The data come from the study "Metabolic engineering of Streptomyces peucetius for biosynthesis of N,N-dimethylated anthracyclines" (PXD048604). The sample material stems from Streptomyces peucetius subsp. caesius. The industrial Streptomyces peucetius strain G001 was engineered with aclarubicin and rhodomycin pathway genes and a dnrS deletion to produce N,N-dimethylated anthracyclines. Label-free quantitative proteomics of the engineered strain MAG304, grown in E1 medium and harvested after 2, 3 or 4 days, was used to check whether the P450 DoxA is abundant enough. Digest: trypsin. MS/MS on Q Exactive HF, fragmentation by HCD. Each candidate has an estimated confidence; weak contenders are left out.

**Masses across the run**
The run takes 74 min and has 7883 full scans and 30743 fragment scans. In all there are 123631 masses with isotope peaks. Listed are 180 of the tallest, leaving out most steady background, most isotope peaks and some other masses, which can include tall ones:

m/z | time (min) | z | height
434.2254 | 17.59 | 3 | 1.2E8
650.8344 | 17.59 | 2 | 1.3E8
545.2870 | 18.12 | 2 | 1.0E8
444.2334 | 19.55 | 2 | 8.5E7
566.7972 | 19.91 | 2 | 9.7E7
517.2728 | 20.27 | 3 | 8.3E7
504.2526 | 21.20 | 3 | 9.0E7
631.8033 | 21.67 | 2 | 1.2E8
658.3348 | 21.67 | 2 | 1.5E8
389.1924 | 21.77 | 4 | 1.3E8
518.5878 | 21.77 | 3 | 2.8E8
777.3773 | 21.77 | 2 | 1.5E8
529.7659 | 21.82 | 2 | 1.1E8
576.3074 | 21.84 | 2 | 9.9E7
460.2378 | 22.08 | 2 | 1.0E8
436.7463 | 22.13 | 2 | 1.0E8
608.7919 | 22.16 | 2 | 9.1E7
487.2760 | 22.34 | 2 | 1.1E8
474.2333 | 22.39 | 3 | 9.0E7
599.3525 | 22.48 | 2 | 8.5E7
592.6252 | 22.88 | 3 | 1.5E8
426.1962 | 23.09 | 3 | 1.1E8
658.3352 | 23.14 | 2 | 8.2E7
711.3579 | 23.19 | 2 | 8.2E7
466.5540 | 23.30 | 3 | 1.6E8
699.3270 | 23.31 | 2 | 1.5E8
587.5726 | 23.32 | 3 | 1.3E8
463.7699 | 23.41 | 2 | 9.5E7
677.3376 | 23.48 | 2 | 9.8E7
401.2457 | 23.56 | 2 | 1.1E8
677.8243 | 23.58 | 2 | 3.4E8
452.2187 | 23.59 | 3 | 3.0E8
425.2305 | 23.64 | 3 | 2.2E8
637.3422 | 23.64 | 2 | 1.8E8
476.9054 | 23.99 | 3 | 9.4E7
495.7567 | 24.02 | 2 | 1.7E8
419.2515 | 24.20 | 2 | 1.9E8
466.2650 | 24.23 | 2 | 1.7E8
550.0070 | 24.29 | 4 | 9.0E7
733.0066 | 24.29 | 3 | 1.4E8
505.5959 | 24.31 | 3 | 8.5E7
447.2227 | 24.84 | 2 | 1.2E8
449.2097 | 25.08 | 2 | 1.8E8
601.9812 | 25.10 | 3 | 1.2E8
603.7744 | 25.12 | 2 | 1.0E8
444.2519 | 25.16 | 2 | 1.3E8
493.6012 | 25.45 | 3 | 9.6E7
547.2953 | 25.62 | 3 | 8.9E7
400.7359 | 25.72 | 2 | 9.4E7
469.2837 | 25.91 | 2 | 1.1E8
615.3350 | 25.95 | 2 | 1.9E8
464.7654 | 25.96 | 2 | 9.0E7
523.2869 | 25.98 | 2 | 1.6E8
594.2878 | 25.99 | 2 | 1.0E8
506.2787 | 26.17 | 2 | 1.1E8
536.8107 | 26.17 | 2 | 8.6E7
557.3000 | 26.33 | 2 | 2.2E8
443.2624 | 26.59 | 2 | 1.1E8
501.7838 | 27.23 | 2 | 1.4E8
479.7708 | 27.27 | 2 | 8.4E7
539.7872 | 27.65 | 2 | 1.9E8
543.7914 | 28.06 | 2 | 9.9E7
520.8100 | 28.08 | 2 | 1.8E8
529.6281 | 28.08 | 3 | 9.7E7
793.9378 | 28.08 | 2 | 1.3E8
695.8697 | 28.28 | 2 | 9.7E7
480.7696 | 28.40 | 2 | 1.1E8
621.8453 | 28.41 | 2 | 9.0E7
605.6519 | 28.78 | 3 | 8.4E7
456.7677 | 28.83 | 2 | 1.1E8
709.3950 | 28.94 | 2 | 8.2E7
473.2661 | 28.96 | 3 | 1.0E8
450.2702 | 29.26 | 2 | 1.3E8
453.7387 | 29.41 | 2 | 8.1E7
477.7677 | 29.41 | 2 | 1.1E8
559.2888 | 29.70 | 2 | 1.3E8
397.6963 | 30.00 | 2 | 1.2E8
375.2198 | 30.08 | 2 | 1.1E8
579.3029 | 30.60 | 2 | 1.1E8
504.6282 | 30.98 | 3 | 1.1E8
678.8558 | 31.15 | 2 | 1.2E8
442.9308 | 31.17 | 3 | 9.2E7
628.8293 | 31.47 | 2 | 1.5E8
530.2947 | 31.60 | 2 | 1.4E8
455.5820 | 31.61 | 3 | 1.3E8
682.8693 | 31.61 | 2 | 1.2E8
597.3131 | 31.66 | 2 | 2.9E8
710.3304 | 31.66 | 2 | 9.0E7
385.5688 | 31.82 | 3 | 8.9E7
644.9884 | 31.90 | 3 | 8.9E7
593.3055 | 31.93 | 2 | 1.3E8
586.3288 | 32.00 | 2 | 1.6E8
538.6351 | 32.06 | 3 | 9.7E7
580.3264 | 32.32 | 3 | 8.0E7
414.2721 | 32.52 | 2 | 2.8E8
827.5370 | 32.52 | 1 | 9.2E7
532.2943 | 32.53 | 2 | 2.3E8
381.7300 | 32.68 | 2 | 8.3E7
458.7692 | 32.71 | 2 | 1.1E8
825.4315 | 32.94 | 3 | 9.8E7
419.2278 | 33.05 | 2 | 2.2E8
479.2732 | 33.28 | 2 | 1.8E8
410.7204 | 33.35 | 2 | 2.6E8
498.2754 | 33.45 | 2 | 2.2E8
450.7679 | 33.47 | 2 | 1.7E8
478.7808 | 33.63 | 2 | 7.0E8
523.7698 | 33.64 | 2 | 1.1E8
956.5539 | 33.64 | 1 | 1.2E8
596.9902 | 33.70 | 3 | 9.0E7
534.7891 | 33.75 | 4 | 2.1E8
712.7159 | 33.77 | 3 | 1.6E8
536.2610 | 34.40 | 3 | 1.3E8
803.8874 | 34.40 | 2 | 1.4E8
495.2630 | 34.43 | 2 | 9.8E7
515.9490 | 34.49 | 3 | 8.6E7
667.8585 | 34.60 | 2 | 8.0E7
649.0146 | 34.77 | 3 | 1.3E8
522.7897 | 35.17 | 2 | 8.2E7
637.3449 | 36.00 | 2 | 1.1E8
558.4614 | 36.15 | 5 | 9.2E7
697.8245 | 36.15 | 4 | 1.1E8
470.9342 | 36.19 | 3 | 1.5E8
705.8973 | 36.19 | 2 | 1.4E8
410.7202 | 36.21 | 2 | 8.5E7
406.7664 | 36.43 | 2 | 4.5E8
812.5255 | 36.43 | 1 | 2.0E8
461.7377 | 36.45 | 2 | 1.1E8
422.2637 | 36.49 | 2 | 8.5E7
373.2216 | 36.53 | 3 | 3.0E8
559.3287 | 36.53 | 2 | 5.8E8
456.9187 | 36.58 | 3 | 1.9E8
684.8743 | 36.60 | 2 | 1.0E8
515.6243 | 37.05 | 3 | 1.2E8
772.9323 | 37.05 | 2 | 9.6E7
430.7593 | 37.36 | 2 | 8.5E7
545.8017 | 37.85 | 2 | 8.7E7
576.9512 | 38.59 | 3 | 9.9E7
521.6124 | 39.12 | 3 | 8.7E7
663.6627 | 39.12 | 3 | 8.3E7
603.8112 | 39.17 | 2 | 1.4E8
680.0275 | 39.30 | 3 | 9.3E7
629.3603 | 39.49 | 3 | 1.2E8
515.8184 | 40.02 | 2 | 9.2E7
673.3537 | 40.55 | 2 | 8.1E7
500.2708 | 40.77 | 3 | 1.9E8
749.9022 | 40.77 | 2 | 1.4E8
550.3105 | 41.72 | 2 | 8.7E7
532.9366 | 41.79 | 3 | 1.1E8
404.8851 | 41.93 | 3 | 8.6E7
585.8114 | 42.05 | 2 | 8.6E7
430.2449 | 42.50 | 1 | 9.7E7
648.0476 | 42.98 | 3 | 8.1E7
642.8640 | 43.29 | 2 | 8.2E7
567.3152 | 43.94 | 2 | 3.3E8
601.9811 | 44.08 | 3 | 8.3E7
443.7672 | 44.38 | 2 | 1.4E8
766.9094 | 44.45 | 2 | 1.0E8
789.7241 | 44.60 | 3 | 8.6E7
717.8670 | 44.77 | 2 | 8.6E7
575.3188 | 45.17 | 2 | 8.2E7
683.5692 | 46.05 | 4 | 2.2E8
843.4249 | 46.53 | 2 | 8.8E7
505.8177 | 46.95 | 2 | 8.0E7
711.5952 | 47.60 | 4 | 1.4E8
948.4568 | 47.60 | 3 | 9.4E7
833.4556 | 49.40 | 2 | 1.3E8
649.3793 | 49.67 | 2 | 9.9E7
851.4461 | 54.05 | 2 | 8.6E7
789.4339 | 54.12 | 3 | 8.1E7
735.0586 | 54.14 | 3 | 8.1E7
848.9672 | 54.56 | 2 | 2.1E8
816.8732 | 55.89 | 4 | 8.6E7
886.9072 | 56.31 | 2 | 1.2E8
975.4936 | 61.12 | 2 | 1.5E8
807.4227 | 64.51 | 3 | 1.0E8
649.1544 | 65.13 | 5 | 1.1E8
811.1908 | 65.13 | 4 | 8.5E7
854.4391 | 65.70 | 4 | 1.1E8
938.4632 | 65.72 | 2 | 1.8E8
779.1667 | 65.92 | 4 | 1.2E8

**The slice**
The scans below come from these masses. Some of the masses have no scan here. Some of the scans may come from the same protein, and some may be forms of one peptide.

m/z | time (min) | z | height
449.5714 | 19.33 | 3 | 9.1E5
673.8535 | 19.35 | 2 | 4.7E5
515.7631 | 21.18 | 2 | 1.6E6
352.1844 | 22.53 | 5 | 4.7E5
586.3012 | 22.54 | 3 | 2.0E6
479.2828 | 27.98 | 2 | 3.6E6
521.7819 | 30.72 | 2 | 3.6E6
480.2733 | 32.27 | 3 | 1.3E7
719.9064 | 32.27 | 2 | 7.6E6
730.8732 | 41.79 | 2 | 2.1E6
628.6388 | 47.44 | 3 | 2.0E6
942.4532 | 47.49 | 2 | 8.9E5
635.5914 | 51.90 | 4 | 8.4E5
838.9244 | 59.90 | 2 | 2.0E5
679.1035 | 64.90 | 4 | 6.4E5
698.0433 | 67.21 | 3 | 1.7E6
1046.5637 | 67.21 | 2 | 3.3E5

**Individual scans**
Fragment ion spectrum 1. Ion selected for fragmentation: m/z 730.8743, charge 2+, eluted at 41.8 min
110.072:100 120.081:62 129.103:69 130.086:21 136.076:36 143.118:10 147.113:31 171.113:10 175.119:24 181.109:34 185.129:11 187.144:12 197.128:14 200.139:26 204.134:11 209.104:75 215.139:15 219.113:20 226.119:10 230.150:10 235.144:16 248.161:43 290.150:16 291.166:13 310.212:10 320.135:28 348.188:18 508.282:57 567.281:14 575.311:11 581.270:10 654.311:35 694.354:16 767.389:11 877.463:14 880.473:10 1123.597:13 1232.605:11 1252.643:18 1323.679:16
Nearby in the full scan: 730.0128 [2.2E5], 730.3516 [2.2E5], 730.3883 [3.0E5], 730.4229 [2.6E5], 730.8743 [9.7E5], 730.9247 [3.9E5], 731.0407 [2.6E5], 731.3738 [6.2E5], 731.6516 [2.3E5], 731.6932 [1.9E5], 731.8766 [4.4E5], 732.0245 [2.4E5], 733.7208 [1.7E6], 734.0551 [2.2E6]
Possible sequences: {"HAEGSVLISFGDTK": 0.99}
Protein: Ribonuclease PH (rph, A0ABY6I996)
Peak assignments:
ion	m/z
imm H	110.072
b2	209.104
y1-H2O	129.103
imm F	120.081
y2	248.161
y6	654.311
a2	181.109
y1	147.113
b3-H2O	320.135
y1-NH3	130.086
y12	1252.643
y13	1323.679
b7	694.354
y5	567.281
y11	1123.597
y7	767.389
y8	880.473
y2-H2O	230.150
b6	581.270

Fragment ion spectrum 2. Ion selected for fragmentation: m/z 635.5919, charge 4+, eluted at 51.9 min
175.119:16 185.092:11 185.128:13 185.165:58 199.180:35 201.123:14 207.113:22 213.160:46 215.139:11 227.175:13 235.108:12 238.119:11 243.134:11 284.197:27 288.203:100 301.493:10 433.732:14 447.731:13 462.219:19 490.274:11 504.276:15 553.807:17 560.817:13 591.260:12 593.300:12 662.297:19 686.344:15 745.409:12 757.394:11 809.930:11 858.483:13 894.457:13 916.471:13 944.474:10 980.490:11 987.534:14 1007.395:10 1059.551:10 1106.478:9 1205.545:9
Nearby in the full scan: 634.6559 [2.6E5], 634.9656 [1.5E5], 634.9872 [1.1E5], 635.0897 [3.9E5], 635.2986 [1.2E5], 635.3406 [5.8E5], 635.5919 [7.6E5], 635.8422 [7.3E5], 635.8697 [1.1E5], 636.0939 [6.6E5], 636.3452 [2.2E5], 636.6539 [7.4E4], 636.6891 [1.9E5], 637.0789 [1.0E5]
Possible sequences: {"ILFGELRPGHIVVVDTEAEGEEK as its M+2 isotope": 0.90}
Peak assignments:
ion	m/z
a2	199.180
y4	462.219
y6	662.297
b10²⁺	560.817
b2	227.175
y5	591.260
y11	1205.545
y10	1106.478

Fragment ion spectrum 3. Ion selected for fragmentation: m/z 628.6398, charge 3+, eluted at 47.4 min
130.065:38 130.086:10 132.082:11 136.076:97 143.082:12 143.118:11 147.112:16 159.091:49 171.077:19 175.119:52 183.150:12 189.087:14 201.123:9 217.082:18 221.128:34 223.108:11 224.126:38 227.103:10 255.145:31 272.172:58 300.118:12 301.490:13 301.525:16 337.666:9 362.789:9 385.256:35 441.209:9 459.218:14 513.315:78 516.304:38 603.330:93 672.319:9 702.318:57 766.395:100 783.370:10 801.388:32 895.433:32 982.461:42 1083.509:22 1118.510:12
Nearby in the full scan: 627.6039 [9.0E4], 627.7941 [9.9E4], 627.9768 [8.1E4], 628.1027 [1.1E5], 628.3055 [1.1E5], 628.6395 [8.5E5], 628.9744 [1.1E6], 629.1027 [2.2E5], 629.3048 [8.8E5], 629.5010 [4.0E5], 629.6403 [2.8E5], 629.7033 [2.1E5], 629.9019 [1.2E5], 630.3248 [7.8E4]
Possible sequences: {"KGSGEGWVTSEYSMLPR": 0.99}
Protein: Ribonuclease PH (rph, A0ABY6I996)
Peak assignments:
ion	m/z
y6	766.395
imm Y	136.076
y5	603.330
y2	272.172
b7	702.318
y1	175.119
imm W	159.091
y8	982.461
y4	516.304
y3	385.256
y7	895.433
b8	801.388
b3-H2O	255.145
y9	1083.509
internal-TS-H2O	171.077
internal-SE	217.082
internal-TS	189.087
b5	459.218
b11	1118.510
b8-H2O	783.370
internal-VT	201.123
b5-H2O	441.209

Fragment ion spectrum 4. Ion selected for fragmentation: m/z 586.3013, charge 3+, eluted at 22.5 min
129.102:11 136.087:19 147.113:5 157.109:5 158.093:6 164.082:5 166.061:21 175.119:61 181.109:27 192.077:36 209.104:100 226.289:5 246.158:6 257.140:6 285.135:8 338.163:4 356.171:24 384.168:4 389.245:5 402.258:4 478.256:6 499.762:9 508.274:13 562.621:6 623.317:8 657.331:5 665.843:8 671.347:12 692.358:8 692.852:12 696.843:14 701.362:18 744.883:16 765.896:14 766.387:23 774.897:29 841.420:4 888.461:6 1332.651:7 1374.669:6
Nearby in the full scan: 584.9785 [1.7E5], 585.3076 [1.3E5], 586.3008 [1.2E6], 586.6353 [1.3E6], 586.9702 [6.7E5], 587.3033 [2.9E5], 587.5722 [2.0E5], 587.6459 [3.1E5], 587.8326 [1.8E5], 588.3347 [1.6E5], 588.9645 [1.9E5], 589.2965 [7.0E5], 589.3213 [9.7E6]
Possible sequences: {"AHFASLDAQREEARR": 0.90}
Peak assignments:
ion	m/z
b2	209.104
y1	175.119
y13²⁺	774.897
a2	181.109
b3	356.171
y13-NH3²⁺	766.387
y12²⁺	701.362
y13-H2O²⁺	765.896
y8²⁺	508.274
y12-NH3²⁺	692.852
y8-NH3²⁺	499.762
internal-HF	285.135
y12-H2O²⁺	692.358
y11²⁺	665.843
y1-NH3	158.093
y14³⁺	562.621
internal-HF-CO	257.140
y11-NH3²⁺	657.331
y1-H2O	157.109
b3-H2O	338.163
y3	402.258

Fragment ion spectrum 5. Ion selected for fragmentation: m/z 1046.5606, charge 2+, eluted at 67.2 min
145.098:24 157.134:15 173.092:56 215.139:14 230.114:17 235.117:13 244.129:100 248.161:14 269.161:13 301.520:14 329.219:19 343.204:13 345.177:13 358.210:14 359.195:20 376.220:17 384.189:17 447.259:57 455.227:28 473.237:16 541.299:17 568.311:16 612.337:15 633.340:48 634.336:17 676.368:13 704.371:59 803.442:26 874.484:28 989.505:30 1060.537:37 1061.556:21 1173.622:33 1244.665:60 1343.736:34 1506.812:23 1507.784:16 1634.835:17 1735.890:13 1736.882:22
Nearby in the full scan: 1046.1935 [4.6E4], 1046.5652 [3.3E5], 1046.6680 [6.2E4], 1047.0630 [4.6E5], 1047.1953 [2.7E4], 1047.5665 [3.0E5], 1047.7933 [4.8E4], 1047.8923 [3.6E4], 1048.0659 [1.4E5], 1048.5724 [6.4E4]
Possible sequences: {"TAAITGAYVALADAVAWAQTK": 0.99}
Protein: Ribonuclease PH (rph, A0ABY6I996)
Peak assignments:
ion	m/z
b3	244.129
y12	1244.665
y6	704.371
y4	447.259
b2	173.092
y5	633.340
y10	1060.537
y13	1343.736
y11	1173.622
y9	989.505
y8	874.484
y7	803.442
a2	145.098
y14	1506.812
y17+i	1736.882
y3-NH3	359.195
y3	376.220
y16	1634.835
internal-QT	230.114
b7-H2O	568.311
y2	248.161
internal-IT	215.139
y3-H2O	358.210
y17	1735.890

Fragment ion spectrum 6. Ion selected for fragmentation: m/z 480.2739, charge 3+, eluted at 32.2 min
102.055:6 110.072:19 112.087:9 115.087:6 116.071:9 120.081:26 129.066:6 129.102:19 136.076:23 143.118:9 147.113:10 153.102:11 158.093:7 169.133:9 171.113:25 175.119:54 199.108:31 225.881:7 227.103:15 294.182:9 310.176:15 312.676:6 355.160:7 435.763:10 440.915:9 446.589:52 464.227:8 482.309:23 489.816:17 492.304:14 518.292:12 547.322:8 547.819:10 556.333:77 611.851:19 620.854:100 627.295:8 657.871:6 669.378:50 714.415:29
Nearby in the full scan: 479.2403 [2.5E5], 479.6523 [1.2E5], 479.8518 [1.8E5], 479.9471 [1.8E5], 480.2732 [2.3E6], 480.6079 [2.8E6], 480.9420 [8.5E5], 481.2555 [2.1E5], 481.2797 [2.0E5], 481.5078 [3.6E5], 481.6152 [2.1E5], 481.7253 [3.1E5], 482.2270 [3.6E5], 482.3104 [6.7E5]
Possible sequences: {"TPEQLRPVTIER": 0.99}
Protein: Ribonuclease PH (rph, A0ABY6I996)
Peak assignments:
ion	m/z
y10²⁺	620.854
y9²⁺	556.333
y1	175.119
y11³⁺	446.589
y11²⁺	669.378
b2	199.108
y6	714.415
a2	171.113
y10-H2O²⁺	611.851
internal-PE	227.103
y8²⁺	492.304
y4	518.292
y7²⁺	435.763
y9-NH3²⁺	547.819
imm R-NH3	112.087
internal-PEQ	355.160
y1-NH3	158.093
imm E	102.055

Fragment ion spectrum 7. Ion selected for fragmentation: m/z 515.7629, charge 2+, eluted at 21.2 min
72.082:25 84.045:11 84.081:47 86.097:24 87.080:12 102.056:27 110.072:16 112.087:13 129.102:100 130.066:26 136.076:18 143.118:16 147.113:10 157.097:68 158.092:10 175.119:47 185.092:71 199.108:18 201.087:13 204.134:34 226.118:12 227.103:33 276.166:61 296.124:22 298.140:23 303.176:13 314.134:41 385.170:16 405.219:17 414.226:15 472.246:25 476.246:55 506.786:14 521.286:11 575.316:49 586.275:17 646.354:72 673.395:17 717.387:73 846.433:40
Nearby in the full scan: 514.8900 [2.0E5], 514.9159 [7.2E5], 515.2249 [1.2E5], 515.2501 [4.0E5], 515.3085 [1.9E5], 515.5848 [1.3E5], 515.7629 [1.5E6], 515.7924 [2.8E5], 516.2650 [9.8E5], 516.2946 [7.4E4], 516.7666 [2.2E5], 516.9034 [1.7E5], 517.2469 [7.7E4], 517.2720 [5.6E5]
Possible sequences: {"SPEAAVAETR": 0.99}
Protein: Alpha/beta fold hydrolase (OGH68_04895, A0ABY6I3K9)
Peak assignments:
ion	m/z
y7	717.387
y6	646.354
b2	185.092
a2	157.097
y2	276.166
y4	476.246
y5	575.316
y1	175.119
b3	314.134
y8	846.433
internal-PE	227.103
imm E	102.056
y9²⁺	472.246
imm V	72.082
internal-PEA	298.140
b3-H2O	296.124
internal-PE-CO	199.108
b4	385.170
imm R-NH3	112.087
internal-EA	201.087
imm E-H2O	84.045
y1-NH3	158.092

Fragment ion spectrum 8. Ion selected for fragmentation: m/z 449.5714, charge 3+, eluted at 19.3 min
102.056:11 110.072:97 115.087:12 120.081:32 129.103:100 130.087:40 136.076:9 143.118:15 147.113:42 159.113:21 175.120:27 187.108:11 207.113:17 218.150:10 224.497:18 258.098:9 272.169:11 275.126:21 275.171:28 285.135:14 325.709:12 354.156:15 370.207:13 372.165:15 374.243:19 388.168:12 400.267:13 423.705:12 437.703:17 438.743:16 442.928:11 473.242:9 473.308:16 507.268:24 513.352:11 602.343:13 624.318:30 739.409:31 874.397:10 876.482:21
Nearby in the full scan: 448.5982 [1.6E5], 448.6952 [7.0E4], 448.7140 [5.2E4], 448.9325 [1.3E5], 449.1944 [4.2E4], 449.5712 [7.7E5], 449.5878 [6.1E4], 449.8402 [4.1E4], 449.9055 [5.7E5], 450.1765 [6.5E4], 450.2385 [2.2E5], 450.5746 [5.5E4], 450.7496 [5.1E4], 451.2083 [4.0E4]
Possible sequences: {"VSFHHHEVVGAK": 0.99}
Protein: CCA tRNA nucleotidyltransferase (OGH68_18555, A0ABY6IBP5)
Peak assignments:
ion	m/z
y1-H2O	129.103
imm H	110.072
y1	147.113
y1-NH3	130.087
imm F	120.081
y7	739.409
y11²⁺	624.318
y3	275.171
y9²⁺	507.268
a2	159.113
internal-HH	275.126
y4	374.243
b7²⁺	437.703
y5	473.308
y8²⁺	438.743
internal-SFH-H2O	354.156
internal-SFH	372.165
internal-FH	285.135
y7²⁺	370.207
imm E	102.056
b2	187.108
y2	218.150
b7	874.397

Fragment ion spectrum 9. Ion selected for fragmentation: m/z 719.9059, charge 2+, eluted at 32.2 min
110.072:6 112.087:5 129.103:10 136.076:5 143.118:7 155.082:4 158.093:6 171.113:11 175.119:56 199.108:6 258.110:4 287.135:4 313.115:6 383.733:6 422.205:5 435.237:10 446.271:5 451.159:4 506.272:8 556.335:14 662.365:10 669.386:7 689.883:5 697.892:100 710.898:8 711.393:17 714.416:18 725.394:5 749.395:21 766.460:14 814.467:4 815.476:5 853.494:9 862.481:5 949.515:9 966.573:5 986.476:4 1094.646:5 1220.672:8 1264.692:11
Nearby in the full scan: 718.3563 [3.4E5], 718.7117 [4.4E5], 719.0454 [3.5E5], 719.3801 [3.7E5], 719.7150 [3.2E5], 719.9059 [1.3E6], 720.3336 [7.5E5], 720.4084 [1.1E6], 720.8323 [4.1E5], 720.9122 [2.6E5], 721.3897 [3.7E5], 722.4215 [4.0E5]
Same neutral mass as scan 6, at another charge and at about the same time. Recurring here: that scan's b2, y1, y6, y9²⁺ and y11²⁺.
Possible sequences: {"TPEQLRPVTIER": 0.90}
Protein: Ribonuclease PH (rph, A0ABY6I996)
Peak assignments:
ion	m/z
y1	175.119
y6	714.416
precursor-NH3²⁺	711.393
y9²⁺	556.335
b11	1264.692
a2	171.113
y7-NH3	853.494
precursor-H2O²⁺	710.898
y11²⁺	669.386
b2	199.108
y1-NH3	158.093
y8-NH3	966.573
imm R-NH3	112.087
b6	725.394
y2-NH3	287.135
internal-EQ	258.110

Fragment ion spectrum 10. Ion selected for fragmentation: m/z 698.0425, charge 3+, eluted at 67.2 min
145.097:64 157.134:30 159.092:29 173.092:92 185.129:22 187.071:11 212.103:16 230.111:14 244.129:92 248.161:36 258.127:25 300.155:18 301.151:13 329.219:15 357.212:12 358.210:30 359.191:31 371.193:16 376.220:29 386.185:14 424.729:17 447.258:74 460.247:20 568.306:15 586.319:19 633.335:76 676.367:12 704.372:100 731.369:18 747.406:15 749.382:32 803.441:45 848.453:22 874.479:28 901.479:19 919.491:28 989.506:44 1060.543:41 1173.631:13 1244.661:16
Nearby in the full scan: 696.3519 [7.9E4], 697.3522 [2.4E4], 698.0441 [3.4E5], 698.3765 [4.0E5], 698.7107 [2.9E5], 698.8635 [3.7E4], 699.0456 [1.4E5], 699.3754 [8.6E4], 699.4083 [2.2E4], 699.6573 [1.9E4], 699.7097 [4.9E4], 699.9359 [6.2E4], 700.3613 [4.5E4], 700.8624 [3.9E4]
Same neutral mass as scan 5, at another charge and at about the same time. Recurring here: scan 5's y5, y6, y7, y8, y9, y10, y11 and y12.
Possible sequences: {"TAAITGAYVALADAVAWAQTK": 0.99}
Protein: Ribonuclease PH (rph, A0ABY6I996)
Peak assignments:
ion	m/z
y6	704.372
b2	173.092
b3	244.129
y5	633.335
y4	447.258
a2	145.097
y7	803.441
y9	989.506
y10	1060.543
y2	248.161
b8	749.382
y3-NH3	359.191
y3-H2O	358.210
internal-AI-CO	157.134
imm W	159.092
y3	376.220
b10	919.491
y8	874.479
internal-AI	185.129
b9	848.453
b7	586.319
b10-H2O	901.479
b8-H2O	731.369
internal-LAD	300.155
y12	1244.661
internal-ALAD	371.193
a4	329.219
b7-H2O	568.306
internal-WAQ	386.185
y11	1173.631
internal-AQT	301.151
b4	357.212
internal-AD	187.071

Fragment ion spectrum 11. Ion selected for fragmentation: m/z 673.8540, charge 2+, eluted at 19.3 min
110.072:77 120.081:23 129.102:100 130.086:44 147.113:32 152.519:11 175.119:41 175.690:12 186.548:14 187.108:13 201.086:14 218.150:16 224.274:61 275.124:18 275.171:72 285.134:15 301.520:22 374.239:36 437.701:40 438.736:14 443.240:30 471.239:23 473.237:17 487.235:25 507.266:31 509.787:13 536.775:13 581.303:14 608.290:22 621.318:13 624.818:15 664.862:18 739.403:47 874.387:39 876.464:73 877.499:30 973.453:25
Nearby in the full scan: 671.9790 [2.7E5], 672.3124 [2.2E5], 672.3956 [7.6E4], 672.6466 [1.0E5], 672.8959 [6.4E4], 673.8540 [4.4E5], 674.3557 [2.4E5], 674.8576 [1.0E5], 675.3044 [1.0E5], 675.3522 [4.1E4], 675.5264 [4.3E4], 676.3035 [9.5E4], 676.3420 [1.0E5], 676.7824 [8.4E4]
The same neutral mass as scan 8, in a different charge state and at about the same time. Shared peaks include scan 8's b7²⁺, y1, y2, y3, y4, y7, y8²⁺ and y9²⁺.
Possible sequences: {"VSFHHHEVVGAK": 0.99}
Protein: CCA tRNA nucleotidyltransferase (OGH68_18555, A0ABY6IBP5)
Peak assignments:
ion	m/z
y1-H2O	129.102
imm H	110.072
y8	876.464
y3	275.171
y7	739.403
y1-NH3	130.086
b7²⁺	437.701
b7	874.387
y4	374.239
y1	147.113
y9²⁺	507.266
a4	443.240
b8²⁺	487.235
b8	973.453
imm F	120.081
b4	471.239
b5	608.290
internal-HH	275.124
y2	218.150
internal-FH	285.134
y8²⁺	438.736
b9²⁺	536.775
b2	187.108

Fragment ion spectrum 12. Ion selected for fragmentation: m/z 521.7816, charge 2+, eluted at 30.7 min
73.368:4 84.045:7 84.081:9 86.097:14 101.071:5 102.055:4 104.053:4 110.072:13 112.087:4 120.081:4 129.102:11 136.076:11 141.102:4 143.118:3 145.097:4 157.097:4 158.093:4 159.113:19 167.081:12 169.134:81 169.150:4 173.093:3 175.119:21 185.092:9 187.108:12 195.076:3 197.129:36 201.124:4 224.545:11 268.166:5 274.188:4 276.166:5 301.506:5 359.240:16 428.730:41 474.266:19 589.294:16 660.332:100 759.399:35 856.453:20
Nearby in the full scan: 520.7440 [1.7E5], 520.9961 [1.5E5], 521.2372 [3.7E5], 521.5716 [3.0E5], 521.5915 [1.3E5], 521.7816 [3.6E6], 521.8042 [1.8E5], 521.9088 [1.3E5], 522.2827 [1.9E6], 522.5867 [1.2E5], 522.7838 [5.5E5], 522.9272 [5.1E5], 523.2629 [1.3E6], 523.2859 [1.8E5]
Possible sequences: {"VSPVADDLAR": 0.99}
Protein: CCA tRNA nucleotidyltransferase (OGH68_18555, A0ABY6IBP5)
Peak assignments:
ion	m/z
y6	660.332
internal-PV-CO	169.134
y8²⁺	428.730
internal-PV	197.129
y7	759.399
y1	175.119
y8	856.453
a2	159.113
y4	474.266
y3	359.240
y5	589.294
imm L/I	86.097
internal-SP-H2O	167.081
b2	187.108
internal-SP	185.092
internal-PVA	268.166
internal-SP-CO	157.097
imm R-NH3	112.087
y1-NH3	158.093

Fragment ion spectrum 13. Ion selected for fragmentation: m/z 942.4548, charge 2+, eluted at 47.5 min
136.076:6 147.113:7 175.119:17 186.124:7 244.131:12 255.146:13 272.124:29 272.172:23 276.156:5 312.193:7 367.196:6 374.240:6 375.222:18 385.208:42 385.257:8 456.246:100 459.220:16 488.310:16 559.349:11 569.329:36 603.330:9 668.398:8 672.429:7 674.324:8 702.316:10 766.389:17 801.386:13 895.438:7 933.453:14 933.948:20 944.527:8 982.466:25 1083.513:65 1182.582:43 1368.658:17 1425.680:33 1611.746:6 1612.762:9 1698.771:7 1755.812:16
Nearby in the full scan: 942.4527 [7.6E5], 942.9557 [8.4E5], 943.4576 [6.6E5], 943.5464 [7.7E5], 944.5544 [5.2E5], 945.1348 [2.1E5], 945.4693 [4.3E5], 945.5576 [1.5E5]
Same neutral mass as scan 3, at another charge and at about the same time. Shared peaks include scan 3's y1, y2, y3, y5, y6, y7, y8 and y9.
Possible sequences: {"KGSGEGWVTSEYSMLPR": 0.99}
Protein: Ribonuclease PH (rph, A0ABY6I996)
Peak assignments:
ion	m/z
y9	1083.513
y10	1182.582
y12	1425.680
y8	982.466
y2	272.172
precursor-NH3²⁺	933.948
y1	175.119
y11	1368.658
y6	766.389
y16	1755.812
b5	459.220
precursor-H2O²⁺	933.453
b8	801.386
b3-H2O	255.146
b7	702.316
y14+i	1612.762
y5	603.330
a7	674.324
y3	385.257
y15	1698.771
b2	186.124
y7	895.438
imm Y	136.076
y14	1611.746

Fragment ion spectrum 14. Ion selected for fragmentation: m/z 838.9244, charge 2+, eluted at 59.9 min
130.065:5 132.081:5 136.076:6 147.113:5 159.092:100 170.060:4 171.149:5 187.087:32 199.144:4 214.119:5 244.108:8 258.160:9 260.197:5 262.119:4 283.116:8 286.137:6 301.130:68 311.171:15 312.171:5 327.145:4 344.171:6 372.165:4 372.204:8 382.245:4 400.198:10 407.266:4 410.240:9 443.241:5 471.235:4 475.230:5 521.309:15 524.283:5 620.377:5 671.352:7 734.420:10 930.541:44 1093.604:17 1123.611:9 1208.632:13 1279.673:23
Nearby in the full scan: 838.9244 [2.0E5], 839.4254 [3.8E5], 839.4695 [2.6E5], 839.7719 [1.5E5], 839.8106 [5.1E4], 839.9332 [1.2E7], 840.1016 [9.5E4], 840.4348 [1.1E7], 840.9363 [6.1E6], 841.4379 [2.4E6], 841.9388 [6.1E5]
Possible sequences: no confident match

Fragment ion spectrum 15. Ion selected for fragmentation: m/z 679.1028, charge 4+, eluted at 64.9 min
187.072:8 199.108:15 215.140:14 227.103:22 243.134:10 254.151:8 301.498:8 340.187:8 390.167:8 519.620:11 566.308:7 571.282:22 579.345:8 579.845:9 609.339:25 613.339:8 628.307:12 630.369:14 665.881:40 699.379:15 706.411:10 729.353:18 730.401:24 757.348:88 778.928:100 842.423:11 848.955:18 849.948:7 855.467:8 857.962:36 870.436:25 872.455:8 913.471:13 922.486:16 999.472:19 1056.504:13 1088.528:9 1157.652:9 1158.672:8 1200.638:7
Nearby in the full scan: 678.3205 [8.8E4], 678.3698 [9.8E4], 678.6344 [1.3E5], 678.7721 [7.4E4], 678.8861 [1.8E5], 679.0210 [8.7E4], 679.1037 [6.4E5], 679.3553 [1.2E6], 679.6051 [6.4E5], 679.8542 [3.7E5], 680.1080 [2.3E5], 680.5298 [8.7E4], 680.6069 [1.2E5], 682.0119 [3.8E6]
Possible sequences: {"GLREDGELEGTPELTMLLEGLRER": 0.90}
Peak assignments:
ion	m/z
y13²⁺	778.928
b7	757.348
y11²⁺	665.881
y15²⁺	857.962
y10²⁺	609.339
b8	870.436
y12²⁺	730.401
internal-PE	227.103
b5	571.282
b9	999.472
a7	729.353
y15-H2O²⁺	848.955
y16²⁺	922.486
internal-TP	199.108
internal-LT	215.140
y5	630.369
y16-H2O²⁺	913.471
b10	1056.504
b6	628.307
y13³⁺	519.620
internal-EL	243.134
internal-PEL	340.187
y7-NH3	855.467
y5-NH3	613.339
internal-GE	187.072
y10-NH3	1200.638

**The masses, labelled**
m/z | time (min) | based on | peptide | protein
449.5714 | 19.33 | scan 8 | VSFHHHEVVGAK | CCA tRNA nucleotidyltransferase (A0ABY6IBP5)
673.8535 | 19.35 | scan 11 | VSFHHHEVVGAK | CCA tRNA nucleotidyltransferase (A0ABY6IBP5)
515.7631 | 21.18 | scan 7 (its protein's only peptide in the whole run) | SPEAAVAETR | Alpha/beta fold hydrolase (A0ABY6I3K9) (rests on one peptide)
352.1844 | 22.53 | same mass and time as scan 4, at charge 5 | AHFASLDAQREEARR | -
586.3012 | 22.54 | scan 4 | AHFASLDAQREEARR | -
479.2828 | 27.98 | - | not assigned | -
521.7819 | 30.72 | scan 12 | VSPVADDLAR | CCA tRNA nucleotidyltransferase (A0ABY6IBP5)
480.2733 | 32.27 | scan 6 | TPEQLRPVTIER | rph
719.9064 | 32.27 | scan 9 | TPEQLRPVTIER | rph
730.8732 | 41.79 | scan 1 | HAEGSVLISFGDTK | rph
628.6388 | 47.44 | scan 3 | KGSGEGWVTSEYSMLPR | rph
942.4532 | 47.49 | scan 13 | KGSGEGWVTSEYSMLPR | rph
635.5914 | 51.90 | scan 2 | ILFGELRPGHIVVVDTEAEGEEK as its M+2 isotope | -
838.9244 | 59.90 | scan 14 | not assigned | -
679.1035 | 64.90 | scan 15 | GLREDGELEGTPELTMLLEGLRER | -
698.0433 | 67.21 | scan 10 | TAAITGAYVALADAVAWAQTK | rph
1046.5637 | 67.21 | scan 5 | TAAITGAYVALADAVAWAQTK | rph

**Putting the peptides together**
- Scans 1, 3, 5, 6, 9, 10 and 13: 4 peptides of Ribonuclease PH (rph, A0ABY6I996). These scans cover residues 8-19, 24-37, 53-69 and 128-148 of its 244 residues.
- Scans 8, 11 and 12: 2 peptides of CCA tRNA nucleotidyltransferase (OGH68_18555, A0ABY6IBP5). These scans cover residues 26-35 and 324-335 of its 488 residues.